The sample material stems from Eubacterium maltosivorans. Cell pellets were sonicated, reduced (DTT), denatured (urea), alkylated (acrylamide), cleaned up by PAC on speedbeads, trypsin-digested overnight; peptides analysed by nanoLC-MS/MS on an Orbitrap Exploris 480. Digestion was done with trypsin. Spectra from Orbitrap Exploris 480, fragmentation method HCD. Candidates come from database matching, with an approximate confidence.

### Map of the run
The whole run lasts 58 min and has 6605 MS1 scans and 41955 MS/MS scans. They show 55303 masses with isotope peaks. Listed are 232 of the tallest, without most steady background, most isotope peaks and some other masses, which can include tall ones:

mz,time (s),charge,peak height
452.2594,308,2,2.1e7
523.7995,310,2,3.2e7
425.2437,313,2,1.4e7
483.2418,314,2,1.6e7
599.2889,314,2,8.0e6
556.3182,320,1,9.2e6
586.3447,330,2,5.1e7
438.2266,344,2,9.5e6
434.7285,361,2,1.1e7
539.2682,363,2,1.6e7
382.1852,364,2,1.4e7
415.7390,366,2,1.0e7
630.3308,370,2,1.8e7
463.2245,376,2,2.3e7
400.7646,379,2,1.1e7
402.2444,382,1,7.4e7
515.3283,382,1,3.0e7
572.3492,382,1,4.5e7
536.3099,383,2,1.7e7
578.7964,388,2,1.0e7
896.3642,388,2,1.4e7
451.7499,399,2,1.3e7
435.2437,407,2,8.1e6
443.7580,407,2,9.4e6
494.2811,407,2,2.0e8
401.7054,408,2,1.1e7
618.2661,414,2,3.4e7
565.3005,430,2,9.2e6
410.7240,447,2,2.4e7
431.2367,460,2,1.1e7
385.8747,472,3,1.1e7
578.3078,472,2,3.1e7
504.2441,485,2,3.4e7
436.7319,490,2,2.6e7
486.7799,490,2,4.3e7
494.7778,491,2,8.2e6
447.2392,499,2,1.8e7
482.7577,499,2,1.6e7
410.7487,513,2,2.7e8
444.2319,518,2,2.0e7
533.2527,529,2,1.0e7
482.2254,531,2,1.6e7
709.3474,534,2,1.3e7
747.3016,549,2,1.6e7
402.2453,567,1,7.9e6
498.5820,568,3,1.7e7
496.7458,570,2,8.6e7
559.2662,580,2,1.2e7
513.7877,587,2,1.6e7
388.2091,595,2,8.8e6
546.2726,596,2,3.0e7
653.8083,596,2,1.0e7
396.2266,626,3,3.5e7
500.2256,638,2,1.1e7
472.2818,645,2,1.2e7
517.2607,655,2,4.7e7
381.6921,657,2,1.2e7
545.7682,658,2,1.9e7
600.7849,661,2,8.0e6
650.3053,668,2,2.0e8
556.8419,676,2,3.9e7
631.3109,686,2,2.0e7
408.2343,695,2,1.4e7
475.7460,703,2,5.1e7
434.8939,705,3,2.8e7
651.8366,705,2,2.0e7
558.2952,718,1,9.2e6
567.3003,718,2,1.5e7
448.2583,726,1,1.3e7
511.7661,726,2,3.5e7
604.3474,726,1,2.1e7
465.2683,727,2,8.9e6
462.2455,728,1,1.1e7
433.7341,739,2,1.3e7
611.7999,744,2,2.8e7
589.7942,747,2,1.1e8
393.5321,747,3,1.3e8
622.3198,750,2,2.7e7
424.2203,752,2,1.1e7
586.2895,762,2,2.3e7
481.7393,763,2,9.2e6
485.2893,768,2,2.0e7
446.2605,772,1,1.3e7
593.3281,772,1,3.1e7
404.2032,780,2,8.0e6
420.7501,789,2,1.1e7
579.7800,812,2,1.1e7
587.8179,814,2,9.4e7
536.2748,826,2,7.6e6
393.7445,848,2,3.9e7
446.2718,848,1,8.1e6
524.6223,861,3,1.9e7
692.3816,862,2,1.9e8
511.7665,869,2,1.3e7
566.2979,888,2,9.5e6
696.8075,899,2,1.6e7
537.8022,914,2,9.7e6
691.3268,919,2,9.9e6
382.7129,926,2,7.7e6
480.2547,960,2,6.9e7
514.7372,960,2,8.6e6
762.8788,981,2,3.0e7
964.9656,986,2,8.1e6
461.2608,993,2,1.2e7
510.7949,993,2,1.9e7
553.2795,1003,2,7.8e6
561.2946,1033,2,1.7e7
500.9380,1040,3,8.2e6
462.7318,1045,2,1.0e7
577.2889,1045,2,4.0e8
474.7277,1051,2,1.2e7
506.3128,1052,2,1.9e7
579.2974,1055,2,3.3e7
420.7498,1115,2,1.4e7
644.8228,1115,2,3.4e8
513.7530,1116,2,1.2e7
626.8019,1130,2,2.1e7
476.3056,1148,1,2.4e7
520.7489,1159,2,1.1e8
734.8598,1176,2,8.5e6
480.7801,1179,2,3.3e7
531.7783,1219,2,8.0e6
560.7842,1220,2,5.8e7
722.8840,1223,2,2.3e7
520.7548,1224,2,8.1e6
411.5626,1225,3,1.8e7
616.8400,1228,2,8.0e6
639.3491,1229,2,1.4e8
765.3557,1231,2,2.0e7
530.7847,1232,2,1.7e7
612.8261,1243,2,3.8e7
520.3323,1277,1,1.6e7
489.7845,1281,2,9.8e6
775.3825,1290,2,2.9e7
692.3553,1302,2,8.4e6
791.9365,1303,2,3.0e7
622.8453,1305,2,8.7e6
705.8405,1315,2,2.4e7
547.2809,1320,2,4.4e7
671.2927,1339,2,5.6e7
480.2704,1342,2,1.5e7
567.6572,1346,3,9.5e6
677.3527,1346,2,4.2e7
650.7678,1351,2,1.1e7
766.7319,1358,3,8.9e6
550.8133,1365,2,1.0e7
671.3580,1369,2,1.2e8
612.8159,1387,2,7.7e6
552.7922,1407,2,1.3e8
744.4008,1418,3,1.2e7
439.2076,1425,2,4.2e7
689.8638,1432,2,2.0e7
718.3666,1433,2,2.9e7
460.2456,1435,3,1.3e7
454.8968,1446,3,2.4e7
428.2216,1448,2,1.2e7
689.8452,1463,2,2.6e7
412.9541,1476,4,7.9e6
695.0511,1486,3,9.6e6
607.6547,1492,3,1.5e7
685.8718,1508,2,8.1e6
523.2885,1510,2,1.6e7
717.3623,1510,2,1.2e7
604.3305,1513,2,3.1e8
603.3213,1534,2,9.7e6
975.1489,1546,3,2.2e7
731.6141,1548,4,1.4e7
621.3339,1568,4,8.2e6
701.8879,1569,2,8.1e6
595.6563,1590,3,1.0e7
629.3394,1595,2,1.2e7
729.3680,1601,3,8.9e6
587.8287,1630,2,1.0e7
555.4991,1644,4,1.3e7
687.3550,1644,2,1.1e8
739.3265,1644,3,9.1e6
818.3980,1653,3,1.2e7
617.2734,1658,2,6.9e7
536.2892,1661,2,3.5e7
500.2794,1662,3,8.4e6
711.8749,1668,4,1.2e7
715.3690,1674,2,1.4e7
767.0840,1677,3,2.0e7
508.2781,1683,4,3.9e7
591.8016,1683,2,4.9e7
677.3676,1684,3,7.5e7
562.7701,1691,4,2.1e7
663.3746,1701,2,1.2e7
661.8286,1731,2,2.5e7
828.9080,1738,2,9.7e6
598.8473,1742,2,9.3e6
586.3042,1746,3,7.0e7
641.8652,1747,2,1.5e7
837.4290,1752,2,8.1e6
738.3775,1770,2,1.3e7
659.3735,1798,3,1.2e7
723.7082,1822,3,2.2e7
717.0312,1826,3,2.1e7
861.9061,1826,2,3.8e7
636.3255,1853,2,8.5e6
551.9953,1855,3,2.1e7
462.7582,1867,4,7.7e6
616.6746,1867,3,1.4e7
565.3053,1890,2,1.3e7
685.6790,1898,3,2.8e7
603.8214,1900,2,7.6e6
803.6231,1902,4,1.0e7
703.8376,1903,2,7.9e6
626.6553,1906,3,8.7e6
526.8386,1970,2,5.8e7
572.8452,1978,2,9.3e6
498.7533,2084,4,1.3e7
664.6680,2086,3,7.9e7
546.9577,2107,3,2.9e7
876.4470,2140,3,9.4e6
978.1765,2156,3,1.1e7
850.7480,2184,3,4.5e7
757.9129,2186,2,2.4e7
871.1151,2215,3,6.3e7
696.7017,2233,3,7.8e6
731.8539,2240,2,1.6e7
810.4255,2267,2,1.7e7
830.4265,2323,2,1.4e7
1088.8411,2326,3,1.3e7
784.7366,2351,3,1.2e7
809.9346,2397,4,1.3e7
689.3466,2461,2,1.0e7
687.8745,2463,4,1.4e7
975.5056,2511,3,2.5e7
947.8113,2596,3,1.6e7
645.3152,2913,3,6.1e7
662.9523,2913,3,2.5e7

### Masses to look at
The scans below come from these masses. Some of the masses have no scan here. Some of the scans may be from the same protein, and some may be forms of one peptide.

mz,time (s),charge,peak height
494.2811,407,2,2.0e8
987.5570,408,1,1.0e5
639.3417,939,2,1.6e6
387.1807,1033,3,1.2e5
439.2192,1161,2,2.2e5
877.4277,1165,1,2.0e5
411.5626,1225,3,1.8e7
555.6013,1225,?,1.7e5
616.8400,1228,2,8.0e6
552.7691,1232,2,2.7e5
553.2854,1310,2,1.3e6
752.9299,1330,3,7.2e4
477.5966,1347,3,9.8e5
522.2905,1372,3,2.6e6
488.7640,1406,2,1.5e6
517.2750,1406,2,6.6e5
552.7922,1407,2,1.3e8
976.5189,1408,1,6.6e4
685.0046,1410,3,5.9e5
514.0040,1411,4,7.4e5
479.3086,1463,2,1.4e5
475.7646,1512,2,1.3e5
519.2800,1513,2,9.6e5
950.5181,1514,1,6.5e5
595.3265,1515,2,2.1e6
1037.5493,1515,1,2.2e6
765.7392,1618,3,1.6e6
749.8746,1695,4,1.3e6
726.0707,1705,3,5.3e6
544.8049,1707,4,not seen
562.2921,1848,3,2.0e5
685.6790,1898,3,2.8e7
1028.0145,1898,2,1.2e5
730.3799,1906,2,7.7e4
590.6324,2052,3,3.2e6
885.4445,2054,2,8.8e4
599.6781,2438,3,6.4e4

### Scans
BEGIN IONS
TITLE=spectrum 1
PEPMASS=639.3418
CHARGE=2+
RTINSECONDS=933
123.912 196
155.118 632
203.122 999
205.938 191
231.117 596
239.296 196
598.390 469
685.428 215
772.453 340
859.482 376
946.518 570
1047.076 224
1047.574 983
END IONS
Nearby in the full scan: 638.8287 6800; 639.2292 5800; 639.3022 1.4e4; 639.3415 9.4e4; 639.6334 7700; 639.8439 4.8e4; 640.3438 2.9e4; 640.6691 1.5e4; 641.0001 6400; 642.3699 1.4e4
Peak assignments: y6 at 598.390 | y7 +S at 685.428 | y8 +S at 772.453 | y9 +S at 859.482 | y10 +S at 946.518 | y11 +T at 1047.574 | b2 +VM at 231.117 | a2 at 203.122
Possible sequences: {"VMTSSSSPGIALK": "99%"}
Source protein: 3-methyl-2-oxobutanoate dehydrogenase subunit VorB (CPZ25_019420, A0A4P9CEP2)

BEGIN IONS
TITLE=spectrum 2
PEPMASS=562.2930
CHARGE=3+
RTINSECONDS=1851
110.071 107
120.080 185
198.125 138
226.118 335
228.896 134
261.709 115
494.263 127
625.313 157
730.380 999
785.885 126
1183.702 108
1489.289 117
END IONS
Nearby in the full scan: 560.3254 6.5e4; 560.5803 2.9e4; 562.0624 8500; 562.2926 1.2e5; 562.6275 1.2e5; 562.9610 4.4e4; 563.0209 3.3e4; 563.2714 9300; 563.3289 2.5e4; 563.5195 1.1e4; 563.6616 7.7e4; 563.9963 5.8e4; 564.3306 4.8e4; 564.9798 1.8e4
Peak assignments: y8(2+) at 494.263 | y10(2+) +FD at 625.313 | y12(2+) +PI at 730.380 | b2 +PQ at 226.118 | y13-17(2+) at 785.885 | a2 at 198.125 | imm. F at 120.080
Possible sequences: {"PQPIFDEIGDLRER": "60%"}
Source protein: Trimethylamine methyltransferase (CPZ25_013865, A0A4P9C9U6), if the peptide is right

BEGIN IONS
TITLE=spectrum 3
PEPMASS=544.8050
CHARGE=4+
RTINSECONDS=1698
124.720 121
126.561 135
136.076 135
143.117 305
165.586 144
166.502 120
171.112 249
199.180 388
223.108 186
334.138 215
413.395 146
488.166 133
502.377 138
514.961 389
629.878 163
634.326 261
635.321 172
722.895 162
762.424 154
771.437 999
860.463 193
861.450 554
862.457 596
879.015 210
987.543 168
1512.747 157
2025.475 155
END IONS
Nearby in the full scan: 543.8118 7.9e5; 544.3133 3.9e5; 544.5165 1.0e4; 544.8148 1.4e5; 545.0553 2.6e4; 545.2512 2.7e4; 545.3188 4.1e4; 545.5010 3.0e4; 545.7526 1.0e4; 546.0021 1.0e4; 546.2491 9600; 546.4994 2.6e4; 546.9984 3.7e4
Peak assignments: y8 at 987.543 | y12(2+) at 722.895 | y13(2+) +P at 771.437 | b2 +VA at 171.112 | y13-18(2+) at 762.424 | a2 at 143.117 | imm. Y at 136.076
Possible sequences: {"VASYTLPDLTKTQKDILNR": "60%"}
Source protein: Trimethylamine methyltransferase (CPZ25_013865, A0A4P9C9U6), if the peptide is right

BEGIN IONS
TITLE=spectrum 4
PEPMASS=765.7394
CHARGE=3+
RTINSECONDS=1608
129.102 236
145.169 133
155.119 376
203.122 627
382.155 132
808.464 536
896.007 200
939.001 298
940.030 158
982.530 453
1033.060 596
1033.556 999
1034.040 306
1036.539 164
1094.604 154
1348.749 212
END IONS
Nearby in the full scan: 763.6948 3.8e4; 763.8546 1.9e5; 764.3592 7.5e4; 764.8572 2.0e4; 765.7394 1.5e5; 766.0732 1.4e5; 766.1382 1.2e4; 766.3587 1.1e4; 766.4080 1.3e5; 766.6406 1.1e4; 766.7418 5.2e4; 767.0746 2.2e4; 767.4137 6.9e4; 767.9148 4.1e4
Peak assignments: y9 at 1036.539 | y12 +ALK at 1348.749 | y15(2+) +PGI at 808.464 | y18(2+) +SSS at 939.001 | y19(2+) +S at 982.530 | y20(2+) +T at 1033.060 | a2 at 203.122 | y20(2+)+i at 1033.556
Possible sequences: {"VMTSSSSPGIALKQEGIGYITR": "90%"}
Source protein: 3-methyl-2-oxobutanoate dehydrogenase subunit VorB (CPZ25_019420, A0A4P9CEP2)

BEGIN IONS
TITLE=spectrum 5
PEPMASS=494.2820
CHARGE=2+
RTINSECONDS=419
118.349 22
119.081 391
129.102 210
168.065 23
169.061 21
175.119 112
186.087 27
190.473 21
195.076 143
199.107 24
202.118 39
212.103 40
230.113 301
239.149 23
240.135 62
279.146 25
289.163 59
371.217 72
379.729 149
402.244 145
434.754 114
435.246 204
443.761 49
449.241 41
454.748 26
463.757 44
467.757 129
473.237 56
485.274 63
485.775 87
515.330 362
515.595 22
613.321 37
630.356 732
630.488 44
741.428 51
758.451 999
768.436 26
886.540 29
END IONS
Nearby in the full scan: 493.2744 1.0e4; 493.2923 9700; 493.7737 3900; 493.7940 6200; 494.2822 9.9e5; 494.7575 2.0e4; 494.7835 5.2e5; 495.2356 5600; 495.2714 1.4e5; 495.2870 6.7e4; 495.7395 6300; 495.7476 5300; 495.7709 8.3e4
Peak assignments: y1 +R at 175.119 | y2 +N at 289.163 | y3 +L at 402.244 | y4 +I at 515.330 | y5 +D at 630.356 | y6 +K at 758.451 | y6(2+) at 379.729 | y7(2+) +Q at 443.761 | b2 +TQ at 230.113 | b4 +KD at 473.237 | y6-17 at 741.428 | y6-17(2+) at 371.217 | y7-18(2+) at 434.754 | y7-17(2+) at 435.246 | b2-18 at 212.103 | a2 at 202.118 | precursor-18(2+) at 485.274
Possible sequences: {"TQKDILNR": "99%"}
Source protein: Trimethylamine methyltransferase (CPZ25_013865, A0A4P9C9U6)

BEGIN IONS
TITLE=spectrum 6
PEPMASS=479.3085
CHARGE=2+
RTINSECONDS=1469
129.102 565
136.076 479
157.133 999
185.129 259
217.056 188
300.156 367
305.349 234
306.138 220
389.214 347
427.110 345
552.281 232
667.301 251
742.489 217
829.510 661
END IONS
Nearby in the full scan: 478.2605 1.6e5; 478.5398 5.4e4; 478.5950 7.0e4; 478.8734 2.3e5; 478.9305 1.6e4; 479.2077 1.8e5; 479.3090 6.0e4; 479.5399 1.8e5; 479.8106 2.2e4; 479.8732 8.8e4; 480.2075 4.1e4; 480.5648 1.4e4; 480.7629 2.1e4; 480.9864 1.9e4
Peak assignments: y6 at 742.489 | y7 +S at 829.510
Possible sequences: {"KSVIELLR": "90%"}
Source protein: Branched-chain-amino-acid aminotransferase (CPZ25_012335, A0A4P9C935)

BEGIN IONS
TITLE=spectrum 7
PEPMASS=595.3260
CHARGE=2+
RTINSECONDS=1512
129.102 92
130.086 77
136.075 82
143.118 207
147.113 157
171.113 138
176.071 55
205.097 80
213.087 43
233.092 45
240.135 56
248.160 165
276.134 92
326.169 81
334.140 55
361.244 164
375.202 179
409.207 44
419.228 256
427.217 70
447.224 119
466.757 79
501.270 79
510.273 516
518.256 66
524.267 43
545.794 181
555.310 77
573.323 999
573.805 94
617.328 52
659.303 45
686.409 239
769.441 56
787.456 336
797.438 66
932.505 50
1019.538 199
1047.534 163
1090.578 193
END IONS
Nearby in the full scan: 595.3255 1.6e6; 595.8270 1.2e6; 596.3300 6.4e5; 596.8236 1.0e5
Peak assignments: y1 +K at 147.113 | y2 +T at 248.160 | y3 +L at 361.244 | y5 +PD at 573.323 | y6 +L at 686.409 | y7 +T(-18.01) at 769.441 | y8 +Y at 932.505 | y8(2+) at 466.757 | y9 +S at 1019.538 | y9(2+) at 510.273 | y10 +A at 1090.578 | y10(2+) at 545.794 | b2 +VA at 171.113 | b6 at 617.328 | y1-18 at 129.102 | y1-17 at 130.086 | y5-18 at 555.310 | y9-18(2+) at 501.270 | b3-18 at 240.135 | a2 at 143.118 | internal-PD at 213.087 | internal-LPD at 326.169 | internal-SYT(-18.01) at 334.140 | internal-T(-18.01)LPD at 409.207 | internal-PDLT at 427.217 | internal-SYT(-18.01)L at 447.224 | imm. Y at 136.075
Possible sequences: {"VASYT(-18.01)LPDLTK": "70%", "VAS(-18.01)YTLPDLTK": "10%"}
These differ only in where the modification sits.
Source protein: Trimethylamine methyltransferase (CPZ25_013865, A0A4P9C9U6), if the peptide is right

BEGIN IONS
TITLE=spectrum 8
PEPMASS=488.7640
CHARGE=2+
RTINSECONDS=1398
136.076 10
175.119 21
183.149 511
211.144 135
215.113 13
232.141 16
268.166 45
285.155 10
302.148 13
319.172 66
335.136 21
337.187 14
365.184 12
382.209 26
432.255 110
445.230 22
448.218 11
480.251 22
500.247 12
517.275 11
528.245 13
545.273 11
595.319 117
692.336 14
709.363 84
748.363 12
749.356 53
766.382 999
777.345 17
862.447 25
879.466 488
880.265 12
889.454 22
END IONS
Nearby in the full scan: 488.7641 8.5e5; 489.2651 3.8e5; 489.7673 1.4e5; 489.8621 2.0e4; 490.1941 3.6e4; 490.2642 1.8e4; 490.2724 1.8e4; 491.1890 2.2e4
Peak assignments: y1 +R at 175.119 | y2 +G at 232.141 | y3 +S at 319.172 | y4 +L at 432.255 | y5 +Y at 595.319 | y6 +N at 709.363 | y7 +G at 766.382 | y8 +L at 879.466 | b2 +PL at 211.144 | b3 +G at 268.166 | b4 +N at 382.209 | b5 +Y at 545.273 | y2-17 at 215.113 | y3-17 at 302.148 | y6-17 at 692.336 | y7-17 at 749.356 | y8-17 at 862.447 | b4-17 at 365.184 | b5-17 at 528.245 | a2 at 183.149 | a5 at 517.275 | precursor-17(2+) at 480.251 | internal-LGN at 285.155 | internal-GNY at 335.136 | internal-LGNY at 448.218 | imm. Y at 136.076
Possible sequences: {"PLGNYLSGR": "99%"}
Source protein: Trimethylamine methyltransferase (CPZ25_013865, A0A4P9C9U6)

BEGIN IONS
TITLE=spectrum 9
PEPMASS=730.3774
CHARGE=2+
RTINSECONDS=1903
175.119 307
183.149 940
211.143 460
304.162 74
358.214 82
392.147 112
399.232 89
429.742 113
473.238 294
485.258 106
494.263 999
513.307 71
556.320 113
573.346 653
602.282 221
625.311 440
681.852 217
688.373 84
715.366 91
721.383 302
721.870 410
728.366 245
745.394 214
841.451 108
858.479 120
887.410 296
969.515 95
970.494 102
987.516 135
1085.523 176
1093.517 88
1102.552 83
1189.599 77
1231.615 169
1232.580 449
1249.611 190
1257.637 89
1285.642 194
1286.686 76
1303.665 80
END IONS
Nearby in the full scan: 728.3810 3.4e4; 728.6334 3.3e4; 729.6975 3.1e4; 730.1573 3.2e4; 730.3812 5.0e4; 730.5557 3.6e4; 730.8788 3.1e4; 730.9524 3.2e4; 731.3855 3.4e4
Peak assignments: y1 +R at 175.119 | y2 +E at 304.162 | y4 +LR at 573.346 | y5 +D at 688.373 | y6 +G at 745.394 | y7 +I at 858.479 | y7(2+) at 429.742 | y8 +E at 987.516 | y8(2+) at 494.263 | y9 +D at 1102.552 | y10 +F at 1249.611 | y10(2+) at 625.311 | y11(2+) +I at 681.852 | b2 +PI at 211.143 | b3 +F at 358.214 | b4 +D at 473.238 | b5 +E at 602.282 | b6 +I at 715.366 | b8 +GD at 887.410 | b11 +LRE at 1285.642 | y4-17 at 556.320 | y6-17 at 728.366 | y7-17 at 841.451 | y8-18 at 969.515 | y8-17 at 970.494 | y8-18(2+) at 485.258 | y9-17 at 1085.523 | y10-18 at 1231.615 | y10-17 at 1232.580 | a2 at 183.149 | a11 at 1257.637 | precursor-18(2+) at 721.383 | precursor-17(2+) at 721.870 | internal-FDE at 392.147 | internal-LRE at 399.232
Possible sequences: {"PIFDEIGDLRER": "99%"}
Source protein: Trimethylamine methyltransferase (CPZ25_013865, A0A4P9C9U6)

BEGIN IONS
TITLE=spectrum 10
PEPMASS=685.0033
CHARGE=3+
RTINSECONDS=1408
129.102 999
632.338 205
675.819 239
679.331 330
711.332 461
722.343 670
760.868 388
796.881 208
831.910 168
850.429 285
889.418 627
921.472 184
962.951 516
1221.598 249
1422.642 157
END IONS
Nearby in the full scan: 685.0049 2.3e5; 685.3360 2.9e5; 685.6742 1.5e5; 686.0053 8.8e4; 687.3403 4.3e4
Peak assignments: y6 at 722.343 | y7 +K at 850.429 | y8 +A at 921.472 | y11 +GDQ at 1221.598 | y12(2+) +E at 675.819 | y13(2+) +A at 711.332 | y14(2+) +V at 760.868 | y16(2+) +AA at 831.910 | y17(2+) +D at 889.418 | y18(2+) +F at 962.951 | b6 at 632.338 | precursor-17(3+) at 679.331
Possible sequences: {"KFDAAVAEGDQAKAEEAFR": "99%"}
Source protein: Small ribosomal subunit protein bS20 (rpsT, A0A4P9CCE3)

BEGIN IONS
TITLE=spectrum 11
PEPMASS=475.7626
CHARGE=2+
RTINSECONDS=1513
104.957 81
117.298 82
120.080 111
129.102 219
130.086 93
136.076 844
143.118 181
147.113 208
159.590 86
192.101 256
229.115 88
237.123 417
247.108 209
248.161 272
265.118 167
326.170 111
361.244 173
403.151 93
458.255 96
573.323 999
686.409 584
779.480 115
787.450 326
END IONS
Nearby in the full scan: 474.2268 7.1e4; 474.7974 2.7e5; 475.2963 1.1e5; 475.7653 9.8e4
Peak assignments: y1 +K at 147.113 | y2 +T at 248.161 | y3 +L at 361.244 | y5 +PD at 573.323 | y6 +L at 686.409 | y7 +T at 787.450 | b2 +YT at 265.118 | y1-18 at 129.102 | y1-17 at 130.086 | y4-18 at 458.255 | b2-18 at 247.108 | a2 at 237.123 | internal-LPD at 326.170 | imm. Y at 136.076
Possible sequences: {"YTLPDLTK": "99%"}
Source protein: Trimethylamine methyltransferase (CPZ25_013865, A0A4P9C9U6)

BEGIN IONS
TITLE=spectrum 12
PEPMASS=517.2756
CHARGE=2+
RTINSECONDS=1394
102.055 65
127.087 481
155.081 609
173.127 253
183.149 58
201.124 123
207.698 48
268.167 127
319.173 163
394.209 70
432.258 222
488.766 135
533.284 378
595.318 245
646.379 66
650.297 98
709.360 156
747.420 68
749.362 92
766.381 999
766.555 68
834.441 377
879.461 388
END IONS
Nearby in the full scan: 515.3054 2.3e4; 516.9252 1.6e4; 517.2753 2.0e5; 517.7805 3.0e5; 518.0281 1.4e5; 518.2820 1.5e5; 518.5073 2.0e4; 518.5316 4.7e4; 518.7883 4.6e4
Relative to scan 8, the neutral mass is about 57.02 Da heavier. The two peak together, so the shorter may have broken off the longer in the ion source. Recurring here: scan 8's y3, y4, y5, y6, y7 and y8. Shifted by that mass: scan 8's b2 to 268.167 (b3 here).
Peak assignments: y3 +SGR at 319.173 | y4 +L at 432.258 | y5 +Y at 595.318 | y6 +N at 709.360 | y7 +G at 766.381 | y8 +L at 879.461 | y9(2+) +P at 488.766 | b2 +GP at 155.081 | b3 +L at 268.167 | y7-17 at 749.362 | a2 at 127.087 | internal-LS-28 at 173.127 | internal-LS at 201.124
Possible sequences: {"GPLGNYLSGR": "99%"}
Source protein: Trimethylamine methyltransferase (CPZ25_013865, A0A4P9C9U6)

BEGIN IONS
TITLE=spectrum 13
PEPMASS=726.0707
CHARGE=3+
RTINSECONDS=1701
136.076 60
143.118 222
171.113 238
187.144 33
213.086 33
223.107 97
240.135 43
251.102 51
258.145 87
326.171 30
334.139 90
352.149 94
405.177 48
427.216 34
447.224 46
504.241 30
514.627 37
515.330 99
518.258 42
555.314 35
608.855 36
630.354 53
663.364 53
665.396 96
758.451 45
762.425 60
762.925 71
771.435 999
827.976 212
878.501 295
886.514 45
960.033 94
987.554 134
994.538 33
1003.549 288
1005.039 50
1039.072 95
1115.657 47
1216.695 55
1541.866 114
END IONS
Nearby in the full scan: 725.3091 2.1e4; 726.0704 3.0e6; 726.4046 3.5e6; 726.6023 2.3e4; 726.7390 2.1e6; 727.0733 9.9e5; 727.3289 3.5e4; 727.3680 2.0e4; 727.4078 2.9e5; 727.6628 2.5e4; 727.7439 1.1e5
Against scan 5, this peptide measures about 1188.64 Da heavier. The peaks in common include that scan's y4, y5 and y6.
Peak assignments: y4 at 515.330 | y5 +D at 630.354 | y6 +K at 758.451 | y7 +Q at 886.514 | y8 +T at 987.554 | y9 +K at 1115.657 | y10 +T at 1216.695 | y10(2+) at 608.855 | y11(2+) +L at 665.396 | y13 +PD at 1541.866 | y13(2+) at 771.435 | y14(2+) +L at 827.976 | y15(2+) +T at 878.501 | y16(2+) +Y at 960.033 | y17(2+) +S at 1003.549 | y18(2+) +A at 1039.072 | b2 +VA at 171.113 | b3 +S at 258.145 | y13-18(2+) at 762.425 | y13-17(2+) at 762.925 | y17-18(2+) at 994.538 | b3-18 at 240.135 | b5-18 at 504.241 | a2 at 143.118 | internal-PD at 213.086 | internal-SY-28 at 223.107 | internal-SY at 251.102 | internal-LPD at 326.171 | internal-SYT-18 at 334.139 | internal-SYT at 352.149 | internal-TLPD at 427.216 | internal-PDLTK at 555.314 | imm. Y at 136.076
Possible sequences: {"VASYTLPDLTKTQKDILNR": "99%"}
Source protein: Trimethylamine methyltransferase (CPZ25_013865, A0A4P9C9U6)

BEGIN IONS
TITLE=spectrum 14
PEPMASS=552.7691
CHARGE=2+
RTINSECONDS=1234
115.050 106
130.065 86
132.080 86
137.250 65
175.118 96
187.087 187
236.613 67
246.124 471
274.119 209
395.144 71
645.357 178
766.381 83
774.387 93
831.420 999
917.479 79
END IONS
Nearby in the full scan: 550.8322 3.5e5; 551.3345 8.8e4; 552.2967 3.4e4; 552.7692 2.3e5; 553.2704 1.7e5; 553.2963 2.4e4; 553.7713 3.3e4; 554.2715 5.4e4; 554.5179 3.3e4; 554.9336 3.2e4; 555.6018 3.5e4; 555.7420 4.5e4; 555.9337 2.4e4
Peak assignments: y1 +R at 175.118 | y5 at 645.357 | y7 +GE at 831.420 | b2 +SW at 274.119 | a2 at 246.124
Possible sequences: {"SWGEEVIER": "99%"}
Source protein: Branched-chain-amino-acid aminotransferase (CPZ25_012335, A0A4P9C935)

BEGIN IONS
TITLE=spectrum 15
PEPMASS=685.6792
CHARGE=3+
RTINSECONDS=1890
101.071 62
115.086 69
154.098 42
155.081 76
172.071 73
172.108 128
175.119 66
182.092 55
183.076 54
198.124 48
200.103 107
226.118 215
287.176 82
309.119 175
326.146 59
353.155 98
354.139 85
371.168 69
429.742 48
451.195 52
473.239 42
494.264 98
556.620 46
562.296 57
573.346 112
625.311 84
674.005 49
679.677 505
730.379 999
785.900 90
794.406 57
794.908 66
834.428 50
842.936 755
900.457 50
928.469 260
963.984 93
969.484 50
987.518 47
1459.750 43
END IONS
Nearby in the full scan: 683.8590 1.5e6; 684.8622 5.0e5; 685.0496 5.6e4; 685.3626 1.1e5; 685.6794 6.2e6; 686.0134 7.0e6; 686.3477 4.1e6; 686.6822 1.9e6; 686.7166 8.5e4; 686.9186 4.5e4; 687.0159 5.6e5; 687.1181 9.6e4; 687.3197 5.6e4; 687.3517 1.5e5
Relative to scan 9, the neutral mass is about 595.28 Da heavier. The peaks in common include scan 9's y1, y4, y7(2+), y8, y8(2+) and y10(2+).
Peak assignments: y1 +R at 175.119 | y4 +LRE at 573.346 | y4(2+) at 287.176 | y7(2+) +IGD at 429.742 | y8 +E at 987.518 | y8(2+) at 494.264 | y10(2+) +FD at 625.311 | y12 +PI at 1459.750 | y12(2+) at 730.379 | y13(2+) +Q at 794.406 | y14(2+) +P at 842.936 | y16(2+) +GN at 928.469 | y17(2+) +A at 963.984 | b2 +QA at 200.103 | b4 +GN at 371.168 | y13-17(2+) at 785.900 | y14-17(2+) at 834.428 | b2-18 at 182.092 | b2-17 at 183.076 | b4-18 at 353.155 | b4-17 at 354.139 | b5-17 at 451.195 | a1 at 101.071 | a2 at 172.108 | precursor-18(3+) at 679.677 | internal-GN at 172.071 | internal-PQ-28 at 198.124 | internal-PQ at 226.118 | internal-PIFD at 473.239 | y13(2+)+i at 794.908
Possible sequences: {"QAGNPQPIFDEIGDLRER": "99%"}
Source protein: Trimethylamine methyltransferase (CPZ25_013865, A0A4P9C9U6)

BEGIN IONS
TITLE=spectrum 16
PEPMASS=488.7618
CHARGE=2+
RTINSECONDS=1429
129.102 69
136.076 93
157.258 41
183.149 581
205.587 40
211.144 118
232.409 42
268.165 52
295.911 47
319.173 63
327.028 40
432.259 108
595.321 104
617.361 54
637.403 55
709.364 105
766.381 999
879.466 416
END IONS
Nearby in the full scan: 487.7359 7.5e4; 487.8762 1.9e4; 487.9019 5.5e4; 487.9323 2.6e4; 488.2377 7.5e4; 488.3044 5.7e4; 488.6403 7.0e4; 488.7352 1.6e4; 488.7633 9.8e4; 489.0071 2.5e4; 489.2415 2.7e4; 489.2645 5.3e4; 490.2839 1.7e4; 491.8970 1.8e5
Same precursor as scan 8. Recurring here: that scan's b2, b3, y3, y4, y5, y6, y7 and y8.
Peak assignments: y3 +SGR at 319.173 | y4 +L at 432.259 | y5 +Y at 595.321 | y6 +N at 709.364 | y7 +G at 766.381 | y8 +L at 879.466 | b2 +PL at 211.144 | b3 +G at 268.165 | a2 at 183.149 | imm. Y at 136.076
Possible sequences: {"PLGNYLSGR": "99%"}
Source protein: Trimethylamine methyltransferase (CPZ25_013865, A0A4P9C9U6)

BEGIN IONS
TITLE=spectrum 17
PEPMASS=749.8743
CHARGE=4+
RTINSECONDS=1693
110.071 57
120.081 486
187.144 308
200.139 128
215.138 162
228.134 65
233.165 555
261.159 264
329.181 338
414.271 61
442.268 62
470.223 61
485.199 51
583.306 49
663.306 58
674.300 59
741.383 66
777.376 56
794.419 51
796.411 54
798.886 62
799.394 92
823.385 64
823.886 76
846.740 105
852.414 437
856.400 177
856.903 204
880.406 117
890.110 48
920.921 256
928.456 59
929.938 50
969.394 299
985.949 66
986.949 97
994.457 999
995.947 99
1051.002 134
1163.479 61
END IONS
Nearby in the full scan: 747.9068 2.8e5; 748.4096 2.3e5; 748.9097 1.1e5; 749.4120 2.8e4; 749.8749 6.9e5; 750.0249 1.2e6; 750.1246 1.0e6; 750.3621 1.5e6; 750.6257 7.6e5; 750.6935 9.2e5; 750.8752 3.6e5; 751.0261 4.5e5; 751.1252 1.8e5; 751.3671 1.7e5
Peak assignments: nothing assigned
Possible sequences: not identified

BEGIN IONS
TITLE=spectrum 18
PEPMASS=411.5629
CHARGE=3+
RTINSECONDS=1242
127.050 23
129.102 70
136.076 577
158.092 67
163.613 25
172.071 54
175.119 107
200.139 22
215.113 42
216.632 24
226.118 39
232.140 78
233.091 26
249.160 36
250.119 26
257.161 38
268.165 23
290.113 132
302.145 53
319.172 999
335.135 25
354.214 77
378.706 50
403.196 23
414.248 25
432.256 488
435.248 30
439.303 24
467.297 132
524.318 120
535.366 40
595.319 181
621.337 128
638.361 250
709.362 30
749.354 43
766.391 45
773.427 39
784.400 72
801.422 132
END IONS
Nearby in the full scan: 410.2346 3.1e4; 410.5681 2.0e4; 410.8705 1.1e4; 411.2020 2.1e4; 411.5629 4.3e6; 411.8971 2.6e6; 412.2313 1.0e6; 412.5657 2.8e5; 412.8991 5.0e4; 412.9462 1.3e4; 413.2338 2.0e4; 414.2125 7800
Compared with scan 12, the neutral mass is about 199.13 Da heavier. Recurring here: that scan's y3, y4, y5 and y6. Shifted by that mass: that scan's b2 to 354.214 (b4 here), b3 to 467.297 (b5 here).
Peak assignments: y1 +R at 175.119 | y2 +G at 232.140 | y3 +S at 319.172 | y4 +L at 432.256 | y4(2+) at 216.632 | y5 +Y at 595.319 | y6 +N at 709.362 | b2 +KA at 200.139 | b3 +G at 257.161 | b4 +P at 354.214 | b5 +L at 467.297 | b6 +G at 524.318 | b7 +N at 638.361 | b8 +Y at 801.422 | y1-17 at 158.092 | y2-17 at 215.113 | y3-17 at 302.145 | y4-18 at 414.248 | y7-17 at 749.354 | b7-17 at 621.337 | b8-17 at 784.400 | a5 at 439.303 | a8 at 773.427 | internal-GN at 172.071 | internal-AGP at 226.118 | internal-GPL at 268.165 | internal-GNY at 335.135 | imm. Y at 136.076
Possible sequences: {"KAGPLGNYLSGR": "99%"}
Source protein: Trimethylamine methyltransferase (CPZ25_013865, A0A4P9C9U6)

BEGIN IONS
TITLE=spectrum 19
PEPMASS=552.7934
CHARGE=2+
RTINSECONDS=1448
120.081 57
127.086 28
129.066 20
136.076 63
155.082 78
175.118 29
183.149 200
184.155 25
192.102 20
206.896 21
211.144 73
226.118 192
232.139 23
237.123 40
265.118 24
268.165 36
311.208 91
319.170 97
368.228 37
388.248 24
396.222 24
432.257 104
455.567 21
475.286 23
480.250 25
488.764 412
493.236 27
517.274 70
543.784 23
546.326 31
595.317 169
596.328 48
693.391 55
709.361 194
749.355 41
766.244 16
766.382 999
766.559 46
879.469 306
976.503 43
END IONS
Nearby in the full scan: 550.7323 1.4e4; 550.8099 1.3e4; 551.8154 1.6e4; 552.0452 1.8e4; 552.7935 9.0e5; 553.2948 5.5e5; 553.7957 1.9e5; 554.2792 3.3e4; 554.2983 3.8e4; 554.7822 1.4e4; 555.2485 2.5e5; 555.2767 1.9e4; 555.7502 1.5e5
Relative to scan 12, the neutral mass is about 71.04 Da heavier. The two peak together, so the shorter may have broken off the longer in the ion source. Shared peaks include scan 12's y3, y4, y5, y6, y7, y8 and y9(2+). Shifted by that mass: that scan's b2 to 226.118 (b3 here).
Peak assignments: y1 +R at 175.118 | y2 +G at 232.139 | y3 +S at 319.170 | y4 +L at 432.257 | y5 +Y at 595.317 | y6 +N at 709.361 | y7 +G at 766.382 | y8 +L at 879.469 | y9(2+) +P at 488.764 | y10(2+) +G at 517.274 | b2 +AG at 129.066 | b3 +P at 226.118 | b5 +LG at 396.222 | y7-17 at 749.355 | y9-17(2+) at 480.250 | b6-17 at 493.236 | a5 at 368.228 | precursor-18(2+) at 543.784 | internal-GP-28 at 127.086 | internal-GP at 155.082 | internal-PL-28 at 183.149 | internal-PL at 211.144 | internal-GPL at 268.165 | imm. Y at 136.076
Possible sequences: {"AGPLGNYLSGR": "99%"}
Source protein: Trimethylamine methyltransferase (CPZ25_013865, A0A4P9C9U6)

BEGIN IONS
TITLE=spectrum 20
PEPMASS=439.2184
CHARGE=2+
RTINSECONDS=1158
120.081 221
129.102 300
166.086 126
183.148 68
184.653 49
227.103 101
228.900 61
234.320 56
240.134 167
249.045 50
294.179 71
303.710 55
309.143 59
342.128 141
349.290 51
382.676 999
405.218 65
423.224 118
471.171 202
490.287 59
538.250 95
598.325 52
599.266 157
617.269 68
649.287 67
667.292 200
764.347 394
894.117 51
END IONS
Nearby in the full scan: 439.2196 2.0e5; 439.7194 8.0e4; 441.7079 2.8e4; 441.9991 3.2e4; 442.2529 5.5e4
Peak assignments: y1 +F at 166.086 | y2 +K at 294.179 | y3 +E at 423.224 | y4 +D at 538.250 | y5 +E at 667.292 | y6 +P at 764.347 | y6(2+) at 382.676 | y5-18 at 649.287 | a2 at 183.148 | internal-PE at 227.103 | internal-PED at 342.128 | internal-PEDE at 471.171 | internal-PEDEK at 599.266 | imm. F at 120.081
Possible sequences: {"LPEDEKF": "99%"}
Source protein: Trimethylamine methyltransferase (CPZ25_013865, A0A4P9C9U6)

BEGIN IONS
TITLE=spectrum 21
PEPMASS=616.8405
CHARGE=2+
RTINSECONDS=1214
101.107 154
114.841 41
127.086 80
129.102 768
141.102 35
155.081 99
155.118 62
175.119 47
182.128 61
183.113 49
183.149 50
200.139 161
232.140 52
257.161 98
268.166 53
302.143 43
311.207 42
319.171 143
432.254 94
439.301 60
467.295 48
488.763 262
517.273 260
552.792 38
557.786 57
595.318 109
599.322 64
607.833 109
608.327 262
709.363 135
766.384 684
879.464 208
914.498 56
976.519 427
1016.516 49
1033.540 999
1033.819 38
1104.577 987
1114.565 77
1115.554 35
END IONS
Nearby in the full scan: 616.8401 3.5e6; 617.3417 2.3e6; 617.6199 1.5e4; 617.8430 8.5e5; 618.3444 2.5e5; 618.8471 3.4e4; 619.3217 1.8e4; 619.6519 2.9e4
Same neutral mass as scan 18, at another charge and at about the same time. Recurring here: scan 18's b3, b5, y1, y2, y3, y4, y5 and y6.
Peak assignments: y1 +R at 175.119 | y2 +G at 232.140 | y3 +S at 319.171 | y4 +L at 432.254 | y5 +Y at 595.318 | y6 +N at 709.363 | y7 +G at 766.384 | y8 +L at 879.464 | y9 +P at 976.519 | y9(2+) at 488.763 | y10 +G at 1033.540 | y10(2+) at 517.273 | y11 +A at 1104.577 | y11(2+) at 552.792 | b2 +KA at 200.139 | b3 +G at 257.161 | b5 +PL at 467.295 | y3-17 at 302.143 | y10-17 at 1016.516 | b2-18 at 182.128 | b2-17 at 183.113 | a1 at 101.107 | a5 at 439.301 | precursor-18(2+) at 607.833 | precursor-17(2+) at 608.327 | internal-GP-28 at 127.086 | internal-GP at 155.081 | internal-GPL at 268.166
Possible sequences: {"KAGPLGNYLSGR": "99%"}
Source protein: Trimethylamine methyltransferase (CPZ25_013865, A0A4P9C9U6)

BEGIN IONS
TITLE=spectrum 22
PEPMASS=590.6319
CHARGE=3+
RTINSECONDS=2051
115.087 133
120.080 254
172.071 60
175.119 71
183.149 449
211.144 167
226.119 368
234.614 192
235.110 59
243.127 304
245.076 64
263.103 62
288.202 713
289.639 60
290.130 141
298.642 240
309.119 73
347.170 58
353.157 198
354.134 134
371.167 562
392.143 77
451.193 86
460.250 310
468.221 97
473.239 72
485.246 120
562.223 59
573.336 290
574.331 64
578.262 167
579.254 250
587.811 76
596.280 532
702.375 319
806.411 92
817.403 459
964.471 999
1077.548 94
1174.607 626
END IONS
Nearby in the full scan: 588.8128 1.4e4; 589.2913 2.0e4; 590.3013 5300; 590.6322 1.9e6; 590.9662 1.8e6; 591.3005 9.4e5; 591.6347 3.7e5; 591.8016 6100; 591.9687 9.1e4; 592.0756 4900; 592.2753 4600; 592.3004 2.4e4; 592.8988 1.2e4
Relative to scan 15, this peptide measures about 285.14 Da lighter. The peaks in common include scan 15's b4 and y1. Shifted by that mass, divided by the ion's charge: scan 15's y4 to 288.202 (y2 here), y8 to 702.375 (y6 here), y12 to 1174.607 (y10 here), y12(2+) to 587.811 (y10(2+) here).
Peak assignments: y1 +R at 175.119 | y2 +L at 288.202 | y4 +GD at 460.250 | y5 +I at 573.336 | y6 +E at 702.375 | y7 +D at 817.403 | y8 +F at 964.471 | y9 +I at 1077.548 | y10 +P at 1174.607 | y10(2+) at 587.811 | b4 at 371.167 | b5 +P at 468.221 | b6 +Q at 596.280 | b8 +PI at 806.411 | b4-18 at 353.157 | b5-17 at 451.193 | b6-18 at 578.262 | b6-17 at 579.254 | internal-GN at 172.071 | internal-PI-28 at 183.149 | internal-PI at 211.144 | internal-PQ at 226.119 | internal-DE at 245.076 | internal-FD at 263.103 | internal-FDE at 392.143 | internal-PIFD at 473.239 | imm. F at 120.080
Possible sequences: {"QAGNPQPIFDEIGDLR": "99%"}
Source protein: Trimethylamine methyltransferase (CPZ25_013865, A0A4P9C9U6)

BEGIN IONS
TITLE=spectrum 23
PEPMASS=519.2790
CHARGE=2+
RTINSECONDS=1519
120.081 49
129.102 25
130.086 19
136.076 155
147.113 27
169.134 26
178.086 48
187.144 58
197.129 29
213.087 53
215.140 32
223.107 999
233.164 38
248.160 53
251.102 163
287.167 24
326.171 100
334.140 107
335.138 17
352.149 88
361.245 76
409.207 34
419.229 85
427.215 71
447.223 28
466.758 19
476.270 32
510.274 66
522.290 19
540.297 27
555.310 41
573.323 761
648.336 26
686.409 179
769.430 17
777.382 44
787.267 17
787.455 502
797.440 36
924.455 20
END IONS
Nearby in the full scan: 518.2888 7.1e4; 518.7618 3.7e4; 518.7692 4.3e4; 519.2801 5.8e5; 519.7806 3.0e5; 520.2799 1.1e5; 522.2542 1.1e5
Compared with scan 11, this peptide measures about 87.03 Da heavier. The two peak together, so the shorter may have broken off the longer in the ion source. Shared peaks include that scan's y1, y2, y3, y5, y6 and y7. Moved by the same mass: that scan's b2 to 352.149 (b3 here).
Peak assignments: y1 +K at 147.113 | y2 +T at 248.160 | y3 +L at 361.245 | y4 +D at 476.270 | y5 +P at 573.323 | y5(2+) at 287.167 | y6 +L at 686.409 | y7 +T at 787.455 | b2 +SY at 251.102 | b3 +T at 352.149 | y1-18 at 129.102 | y1-17 at 130.086 | y5-18 at 555.310 | y8-18(2+) at 466.758 | b3-18 at 334.140 | b4-18 at 447.223 | a2 at 223.107 | precursor-18(2+) at 510.274 | internal-TL-28 at 187.144 | internal-TL-18 at 197.129 | internal-PD at 213.087 | internal-TL at 215.140 | internal-LPD at 326.171 | internal-TLPD at 427.215 | imm. Y at 136.076
Possible sequences: {"SYTLPDLTK": "99%"}
Source protein: Trimethylamine methyltransferase (CPZ25_013865, A0A4P9C9U6)

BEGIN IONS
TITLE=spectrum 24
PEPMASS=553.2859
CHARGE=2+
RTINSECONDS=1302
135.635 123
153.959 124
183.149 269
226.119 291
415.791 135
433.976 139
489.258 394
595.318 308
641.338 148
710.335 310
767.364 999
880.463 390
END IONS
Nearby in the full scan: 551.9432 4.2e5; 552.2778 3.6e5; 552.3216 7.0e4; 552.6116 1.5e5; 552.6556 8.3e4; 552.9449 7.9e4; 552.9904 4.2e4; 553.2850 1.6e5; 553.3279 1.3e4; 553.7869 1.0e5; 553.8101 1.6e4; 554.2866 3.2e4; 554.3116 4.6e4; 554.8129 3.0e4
Against scan 19, the neutral mass is about 0.98 Da heavier. Recurring here: scan 19's b3 and y5. Moved by the same mass, divided by the ion's charge: scan 19's y6 to 710.335, y7 to 767.364, y8 to 880.463, y9(2+) to 489.258.
Peak assignments: y5 at 595.318 | y6 +N(+0.98) at 710.335 | y7 +G at 767.364 | y8 +L at 880.463 | y9(2+) +P at 489.258 | b3 +AGP at 226.119
Possible sequences: {"AGPLGN(+0.98)YLSGR": "98%"}
Source protein: Trimethylamine methyltransferase (CPZ25_013865, A0A4P9C9U6)

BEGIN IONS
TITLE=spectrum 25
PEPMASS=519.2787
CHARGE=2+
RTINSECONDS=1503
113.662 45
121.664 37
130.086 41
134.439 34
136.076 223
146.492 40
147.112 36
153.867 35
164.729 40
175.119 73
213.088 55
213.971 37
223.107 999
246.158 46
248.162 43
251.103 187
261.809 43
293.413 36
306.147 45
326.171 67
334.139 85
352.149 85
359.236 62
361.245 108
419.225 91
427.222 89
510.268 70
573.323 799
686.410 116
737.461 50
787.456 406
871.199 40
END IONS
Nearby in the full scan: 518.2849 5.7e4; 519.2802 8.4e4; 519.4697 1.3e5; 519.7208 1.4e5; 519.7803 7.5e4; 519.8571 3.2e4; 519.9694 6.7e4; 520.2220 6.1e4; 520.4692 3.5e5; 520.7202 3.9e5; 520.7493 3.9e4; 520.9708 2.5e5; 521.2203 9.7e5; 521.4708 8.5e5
Same precursor as scan 23 and at about the same time. The peaks in common include that scan's b2, b3, y1, y2, y3, y5, y6 and y7.
Peak assignments: y1 +K at 147.112 | y2 +T at 248.162 | y3 +L at 361.245 | y5 +PD at 573.323 | y6 +L at 686.410 | y7 +T at 787.456 | b2 +SY at 251.103 | b3 +T at 352.149 | y1-17 at 130.086 | b3-18 at 334.139 | a2 at 223.107 | precursor-18(2+) at 510.268 | internal-PD at 213.088 | internal-LPD at 326.171 | internal-TLPD at 427.222 | imm. Y at 136.076
Possible sequences: {"SYTLPDLTK": "99%"}
Source protein: Trimethylamine methyltransferase (CPZ25_013865, A0A4P9C9U6)

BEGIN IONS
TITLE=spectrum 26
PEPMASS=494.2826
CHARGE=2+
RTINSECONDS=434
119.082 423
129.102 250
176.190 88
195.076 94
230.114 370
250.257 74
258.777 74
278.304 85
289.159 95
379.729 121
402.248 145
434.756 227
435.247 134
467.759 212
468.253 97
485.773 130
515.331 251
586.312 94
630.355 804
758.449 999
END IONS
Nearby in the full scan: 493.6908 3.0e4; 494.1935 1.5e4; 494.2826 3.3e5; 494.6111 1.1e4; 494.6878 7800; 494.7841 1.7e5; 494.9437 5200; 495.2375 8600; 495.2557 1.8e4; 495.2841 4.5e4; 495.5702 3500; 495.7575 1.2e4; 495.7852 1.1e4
Same precursor as scan 5 and at about the same time. Recurring here: scan 5's b2, y2, y3, y4, y5, y6 and y6(2+).
Peak assignments: y2 +NR at 289.159 | y3 +L at 402.248 | y4 +I at 515.331 | y5 +D at 630.355 | y6 +K at 758.449 | y6(2+) at 379.729 | b2 +TQ at 230.114 | b5 +KDI at 586.312 | y7-18(2+) at 434.756 | y7-17(2+) at 435.247 | precursor-17(2+) at 485.773
Possible sequences: {"TQKDILNR": "99%"}
Source protein: Trimethylamine methyltransferase (CPZ25_013865, A0A4P9C9U6)

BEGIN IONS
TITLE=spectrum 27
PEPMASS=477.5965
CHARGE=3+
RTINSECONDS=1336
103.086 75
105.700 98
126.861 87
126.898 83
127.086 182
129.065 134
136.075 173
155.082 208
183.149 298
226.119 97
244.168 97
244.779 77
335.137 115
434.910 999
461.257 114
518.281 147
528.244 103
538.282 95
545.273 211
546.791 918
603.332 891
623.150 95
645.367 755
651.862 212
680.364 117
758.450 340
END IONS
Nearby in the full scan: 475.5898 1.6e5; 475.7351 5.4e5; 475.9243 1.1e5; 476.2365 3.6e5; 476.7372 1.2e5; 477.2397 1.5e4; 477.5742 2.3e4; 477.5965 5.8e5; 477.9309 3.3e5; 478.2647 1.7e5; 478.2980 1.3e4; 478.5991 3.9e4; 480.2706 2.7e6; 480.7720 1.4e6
Against scan 19, the neutral mass is about 326.20 Da heavier. The peaks in common include scan 19's b2 and b3. Moved by the same mass, divided by the ion's charge: that scan's y3 to 645.367 (y6 here), y4 to 758.450 (y7 here), y9(2+) to 651.862 (y12(2+) here), y10(2+) to 680.364 (y13(2+) here).
Peak assignments: y2 +PK at 244.168 | y6 at 645.367 | y7 +L at 758.450 | y8(2+) +Y at 461.257 | y9(2+) +N at 518.281 | y10(2+) +G at 546.791 | y11(2+) +L at 603.332 | y12(2+) +P at 651.862 | y12(3+) at 434.910 | y13(2+) +G at 680.364 | b2 +AG at 129.065 | b3 +P at 226.119 | y10-17(2+) at 538.282 | internal-GP-28 at 127.086 | internal-GP at 155.082 | internal-PLGNY at 545.273 | imm. Y at 136.075
Possible sequences: {"AGPLGNYLSGRTPK": "99%"}
Source protein: Trimethylamine methyltransferase (CPZ25_013865, A0A4P9C9U6)

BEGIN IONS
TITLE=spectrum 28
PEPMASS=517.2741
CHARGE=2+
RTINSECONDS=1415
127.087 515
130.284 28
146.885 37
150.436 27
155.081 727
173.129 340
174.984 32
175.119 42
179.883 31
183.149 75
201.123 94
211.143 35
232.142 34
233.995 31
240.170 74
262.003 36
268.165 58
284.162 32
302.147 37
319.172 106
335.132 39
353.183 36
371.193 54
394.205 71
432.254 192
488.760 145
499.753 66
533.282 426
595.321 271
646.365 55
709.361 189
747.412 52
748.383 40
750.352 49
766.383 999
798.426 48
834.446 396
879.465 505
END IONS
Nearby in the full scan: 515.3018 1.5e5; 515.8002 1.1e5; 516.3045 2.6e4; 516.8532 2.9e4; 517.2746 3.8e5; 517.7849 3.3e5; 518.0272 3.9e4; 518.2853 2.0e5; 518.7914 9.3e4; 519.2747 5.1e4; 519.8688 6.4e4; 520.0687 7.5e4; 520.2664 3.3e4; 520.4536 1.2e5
The same precursor as scan 12 and at about the same time. Recurring here: scan 12's b3, y3, y4, y5, y6, y7, y8 and y9(2+).
Peak assignments: y1 +R at 175.119 | y2 +G at 232.142 | y3 +S at 319.172 | y4 +L at 432.254 | y5 +Y at 595.321 | y6 +N at 709.361 | y7 +G at 766.383 | y8 +L at 879.465 | y9(2+) +P at 488.760 | b2 +GP at 155.081 | b3 +L at 268.165 | y3-17 at 302.147 | a2 at 127.087 | a3 at 240.170 | internal-LS-28 at 173.129 | internal-PL-28 at 183.149 | internal-LS at 201.123 | internal-PL at 211.143 | internal-GNY at 335.132
Possible sequences: {"GPLGNYLSGR": "99%"}
Source protein: Trimethylamine methyltransferase (CPZ25_013865, A0A4P9C9U6)

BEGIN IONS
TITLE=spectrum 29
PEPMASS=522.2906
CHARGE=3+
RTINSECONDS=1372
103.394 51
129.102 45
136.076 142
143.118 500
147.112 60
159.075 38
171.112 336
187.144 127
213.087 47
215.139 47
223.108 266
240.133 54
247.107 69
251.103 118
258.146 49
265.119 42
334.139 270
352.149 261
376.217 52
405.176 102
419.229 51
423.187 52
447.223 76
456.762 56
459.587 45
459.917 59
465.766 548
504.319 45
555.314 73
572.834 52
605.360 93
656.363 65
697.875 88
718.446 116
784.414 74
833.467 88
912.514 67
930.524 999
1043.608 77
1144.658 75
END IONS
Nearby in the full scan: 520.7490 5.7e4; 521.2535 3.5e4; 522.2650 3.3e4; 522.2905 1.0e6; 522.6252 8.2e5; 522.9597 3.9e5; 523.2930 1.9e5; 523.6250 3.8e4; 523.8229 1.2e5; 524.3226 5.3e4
Against scan 13, this peptide measures about 611.34 Da lighter. The peaks in common include scan 13's b2 and b3. Shifted by that mass: scan 13's y6 to 147.112 (y1 here), y8 to 376.217 (y3 here), y9 to 504.319 (y4 here), y10 to 605.360 (y5 here), y13 to 930.524 (y8 here).
Peak assignments: y1 +K at 147.112 | y3 +TQ at 376.217 | y4 +K at 504.319 | y5 +T at 605.360 | y6 +L at 718.446 | y7 +D at 833.467 | y8 +P at 930.524 | y8(2+) at 465.766 | y9 +L at 1043.608 | y10 +T at 1144.658 | y10(2+) at 572.834 | y12(2+) +SY at 697.875 | b2 +VA at 171.112 | b3 +S at 258.146 | y1-18 at 129.102 | y8-18 at 912.514 | y8-18(2+) at 456.762 | b3-18 at 240.133 | a2 at 143.118 | internal-AS at 159.075 | internal-TL-28 at 187.144 | internal-PD at 213.087 | internal-TL at 215.139 | internal-SY-28 at 223.108 | internal-YT-18 at 247.107 | internal-SY at 251.103 | internal-YT at 265.119 | internal-SYT-18 at 334.139 | internal-SYT at 352.149 | internal-ASYT at 423.187 | internal-PDLTK at 555.314 | internal-PDLTKT at 656.363 | imm. Y at 136.076
Possible sequences: {"VASYTLPDLTKTQK": "99%"}
Source protein: Trimethylamine methyltransferase (CPZ25_013865, A0A4P9C9U6)

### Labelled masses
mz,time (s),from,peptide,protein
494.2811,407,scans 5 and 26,TQKDILNR,Trimethylamine methyltransferase (A0A4P9C9U6)
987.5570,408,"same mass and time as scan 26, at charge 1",TQKDILNR,Trimethylamine methyltransferase (A0A4P9C9U6)
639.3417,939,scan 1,VMTSSSSPGIALK,3-methyl-2-oxobutanoate dehydrogenase subunit VorB (A0A4P9CEP2)
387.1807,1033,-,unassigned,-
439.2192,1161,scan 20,LPEDEKF,Trimethylamine methyltransferase (A0A4P9C9U6)
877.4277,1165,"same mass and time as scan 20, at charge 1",LPEDEKF,Trimethylamine methyltransferase (A0A4P9C9U6)
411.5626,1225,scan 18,KAGPLGNYLSGR,Trimethylamine methyltransferase (A0A4P9C9U6)
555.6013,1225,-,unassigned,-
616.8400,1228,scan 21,KAGPLGNYLSGR,Trimethylamine methyltransferase (A0A4P9C9U6)
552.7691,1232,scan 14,SWGEEVIER,Branched-chain-amino-acid aminotransferase (A0A4P9C935)
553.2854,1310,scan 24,AGPLGN(+0.98)YLSGR,Trimethylamine methyltransferase (A0A4P9C9U6)
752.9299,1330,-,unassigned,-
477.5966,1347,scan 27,AGPLGNYLSGRTPK,Trimethylamine methyltransferase (A0A4P9C9U6)
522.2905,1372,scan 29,VASYTLPDLTKTQK,Trimethylamine methyltransferase (A0A4P9C9U6)
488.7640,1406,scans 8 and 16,PLGNYLSGR,Trimethylamine methyltransferase (A0A4P9C9U6)
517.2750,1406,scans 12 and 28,GPLGNYLSGR,Trimethylamine methyltransferase (A0A4P9C9U6)
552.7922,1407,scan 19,AGPLGNYLSGR,Trimethylamine methyltransferase (A0A4P9C9U6)
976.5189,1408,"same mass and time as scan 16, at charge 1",PLGNYLSGR,Trimethylamine methyltransferase (A0A4P9C9U6)
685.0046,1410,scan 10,KFDAAVAEGDQAKAEEAFR,rpsT
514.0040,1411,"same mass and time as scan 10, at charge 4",KFDAAVAEGDQAKAEEAFR,rpsT
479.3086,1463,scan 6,KSVIELLR,Branched-chain-amino-acid aminotransferase (A0A4P9C935)
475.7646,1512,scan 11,YTLPDLTK,Trimethylamine methyltransferase (A0A4P9C9U6)
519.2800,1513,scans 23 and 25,SYTLPDLTK,Trimethylamine methyltransferase (A0A4P9C9U6)
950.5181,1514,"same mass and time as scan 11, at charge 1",YTLPDLTK,Trimethylamine methyltransferase (A0A4P9C9U6)
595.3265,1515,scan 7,VASYT(-18.01)LPDLTK (uncertain),"Trimethylamine methyltransferase (A0A4P9C9U6), if the peptide is right"
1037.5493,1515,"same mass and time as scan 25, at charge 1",SYTLPDLTK,Trimethylamine methyltransferase (A0A4P9C9U6)
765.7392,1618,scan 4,VMTSSSSPGIALKQEGIGYITR,3-methyl-2-oxobutanoate dehydrogenase subunit VorB (A0A4P9CEP2)
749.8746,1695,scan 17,unassigned,-
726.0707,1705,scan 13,VASYTLPDLTKTQKDILNR,Trimethylamine methyltransferase (A0A4P9C9U6)
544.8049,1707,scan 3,VASYTLPDLTKTQKDILNR (uncertain),"Trimethylamine methyltransferase (A0A4P9C9U6), if the peptide is right"
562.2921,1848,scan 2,PQPIFDEIGDLRER (uncertain),"Trimethylamine methyltransferase (A0A4P9C9U6), if the peptide is right"
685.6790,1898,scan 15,QAGNPQPIFDEIGDLRER,Trimethylamine methyltransferase (A0A4P9C9U6)
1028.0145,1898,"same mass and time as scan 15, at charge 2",QAGNPQPIFDEIGDLRER,Trimethylamine methyltransferase (A0A4P9C9U6)
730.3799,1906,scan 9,PIFDEIGDLRER,Trimethylamine methyltransferase (A0A4P9C9U6)
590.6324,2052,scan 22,QAGNPQPIFDEIGDLR,Trimethylamine methyltransferase (A0A4P9C9U6)
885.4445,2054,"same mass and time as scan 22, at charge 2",QAGNPQPIFDEIGDLR,Trimethylamine methyltransferase (A0A4P9C9U6)
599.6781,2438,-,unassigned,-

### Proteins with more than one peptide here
- Scans 1 and 4: 2 peptides of 3-methyl-2-oxobutanoate dehydrogenase subunit VorB (CPZ25_019420, A0A4P9CEP2). These scans cover residues 73-94 of its 355 residues.
- Scans 5, 8, 9, 11, 12, 13, 15, 16, 18, 19, 20, 21, 22, 23, 24, 25, 26, 27, 28 and 29: 14 peptides of Trimethylamine methyltransferase (CPZ25_013865, A0A4P9C9U6). These scans cover residues 404-418, 433-450, 459-477 and 479-485 of its 485 residues. Scans 2, 3 and 7 may belong here too.
- Scans 6 and 14: 2 peptides of Branched-chain-amino-acid aminotransferase (CPZ25_012335, A0A4P9C935). These scans cover residues 260-276 of its 353 residues.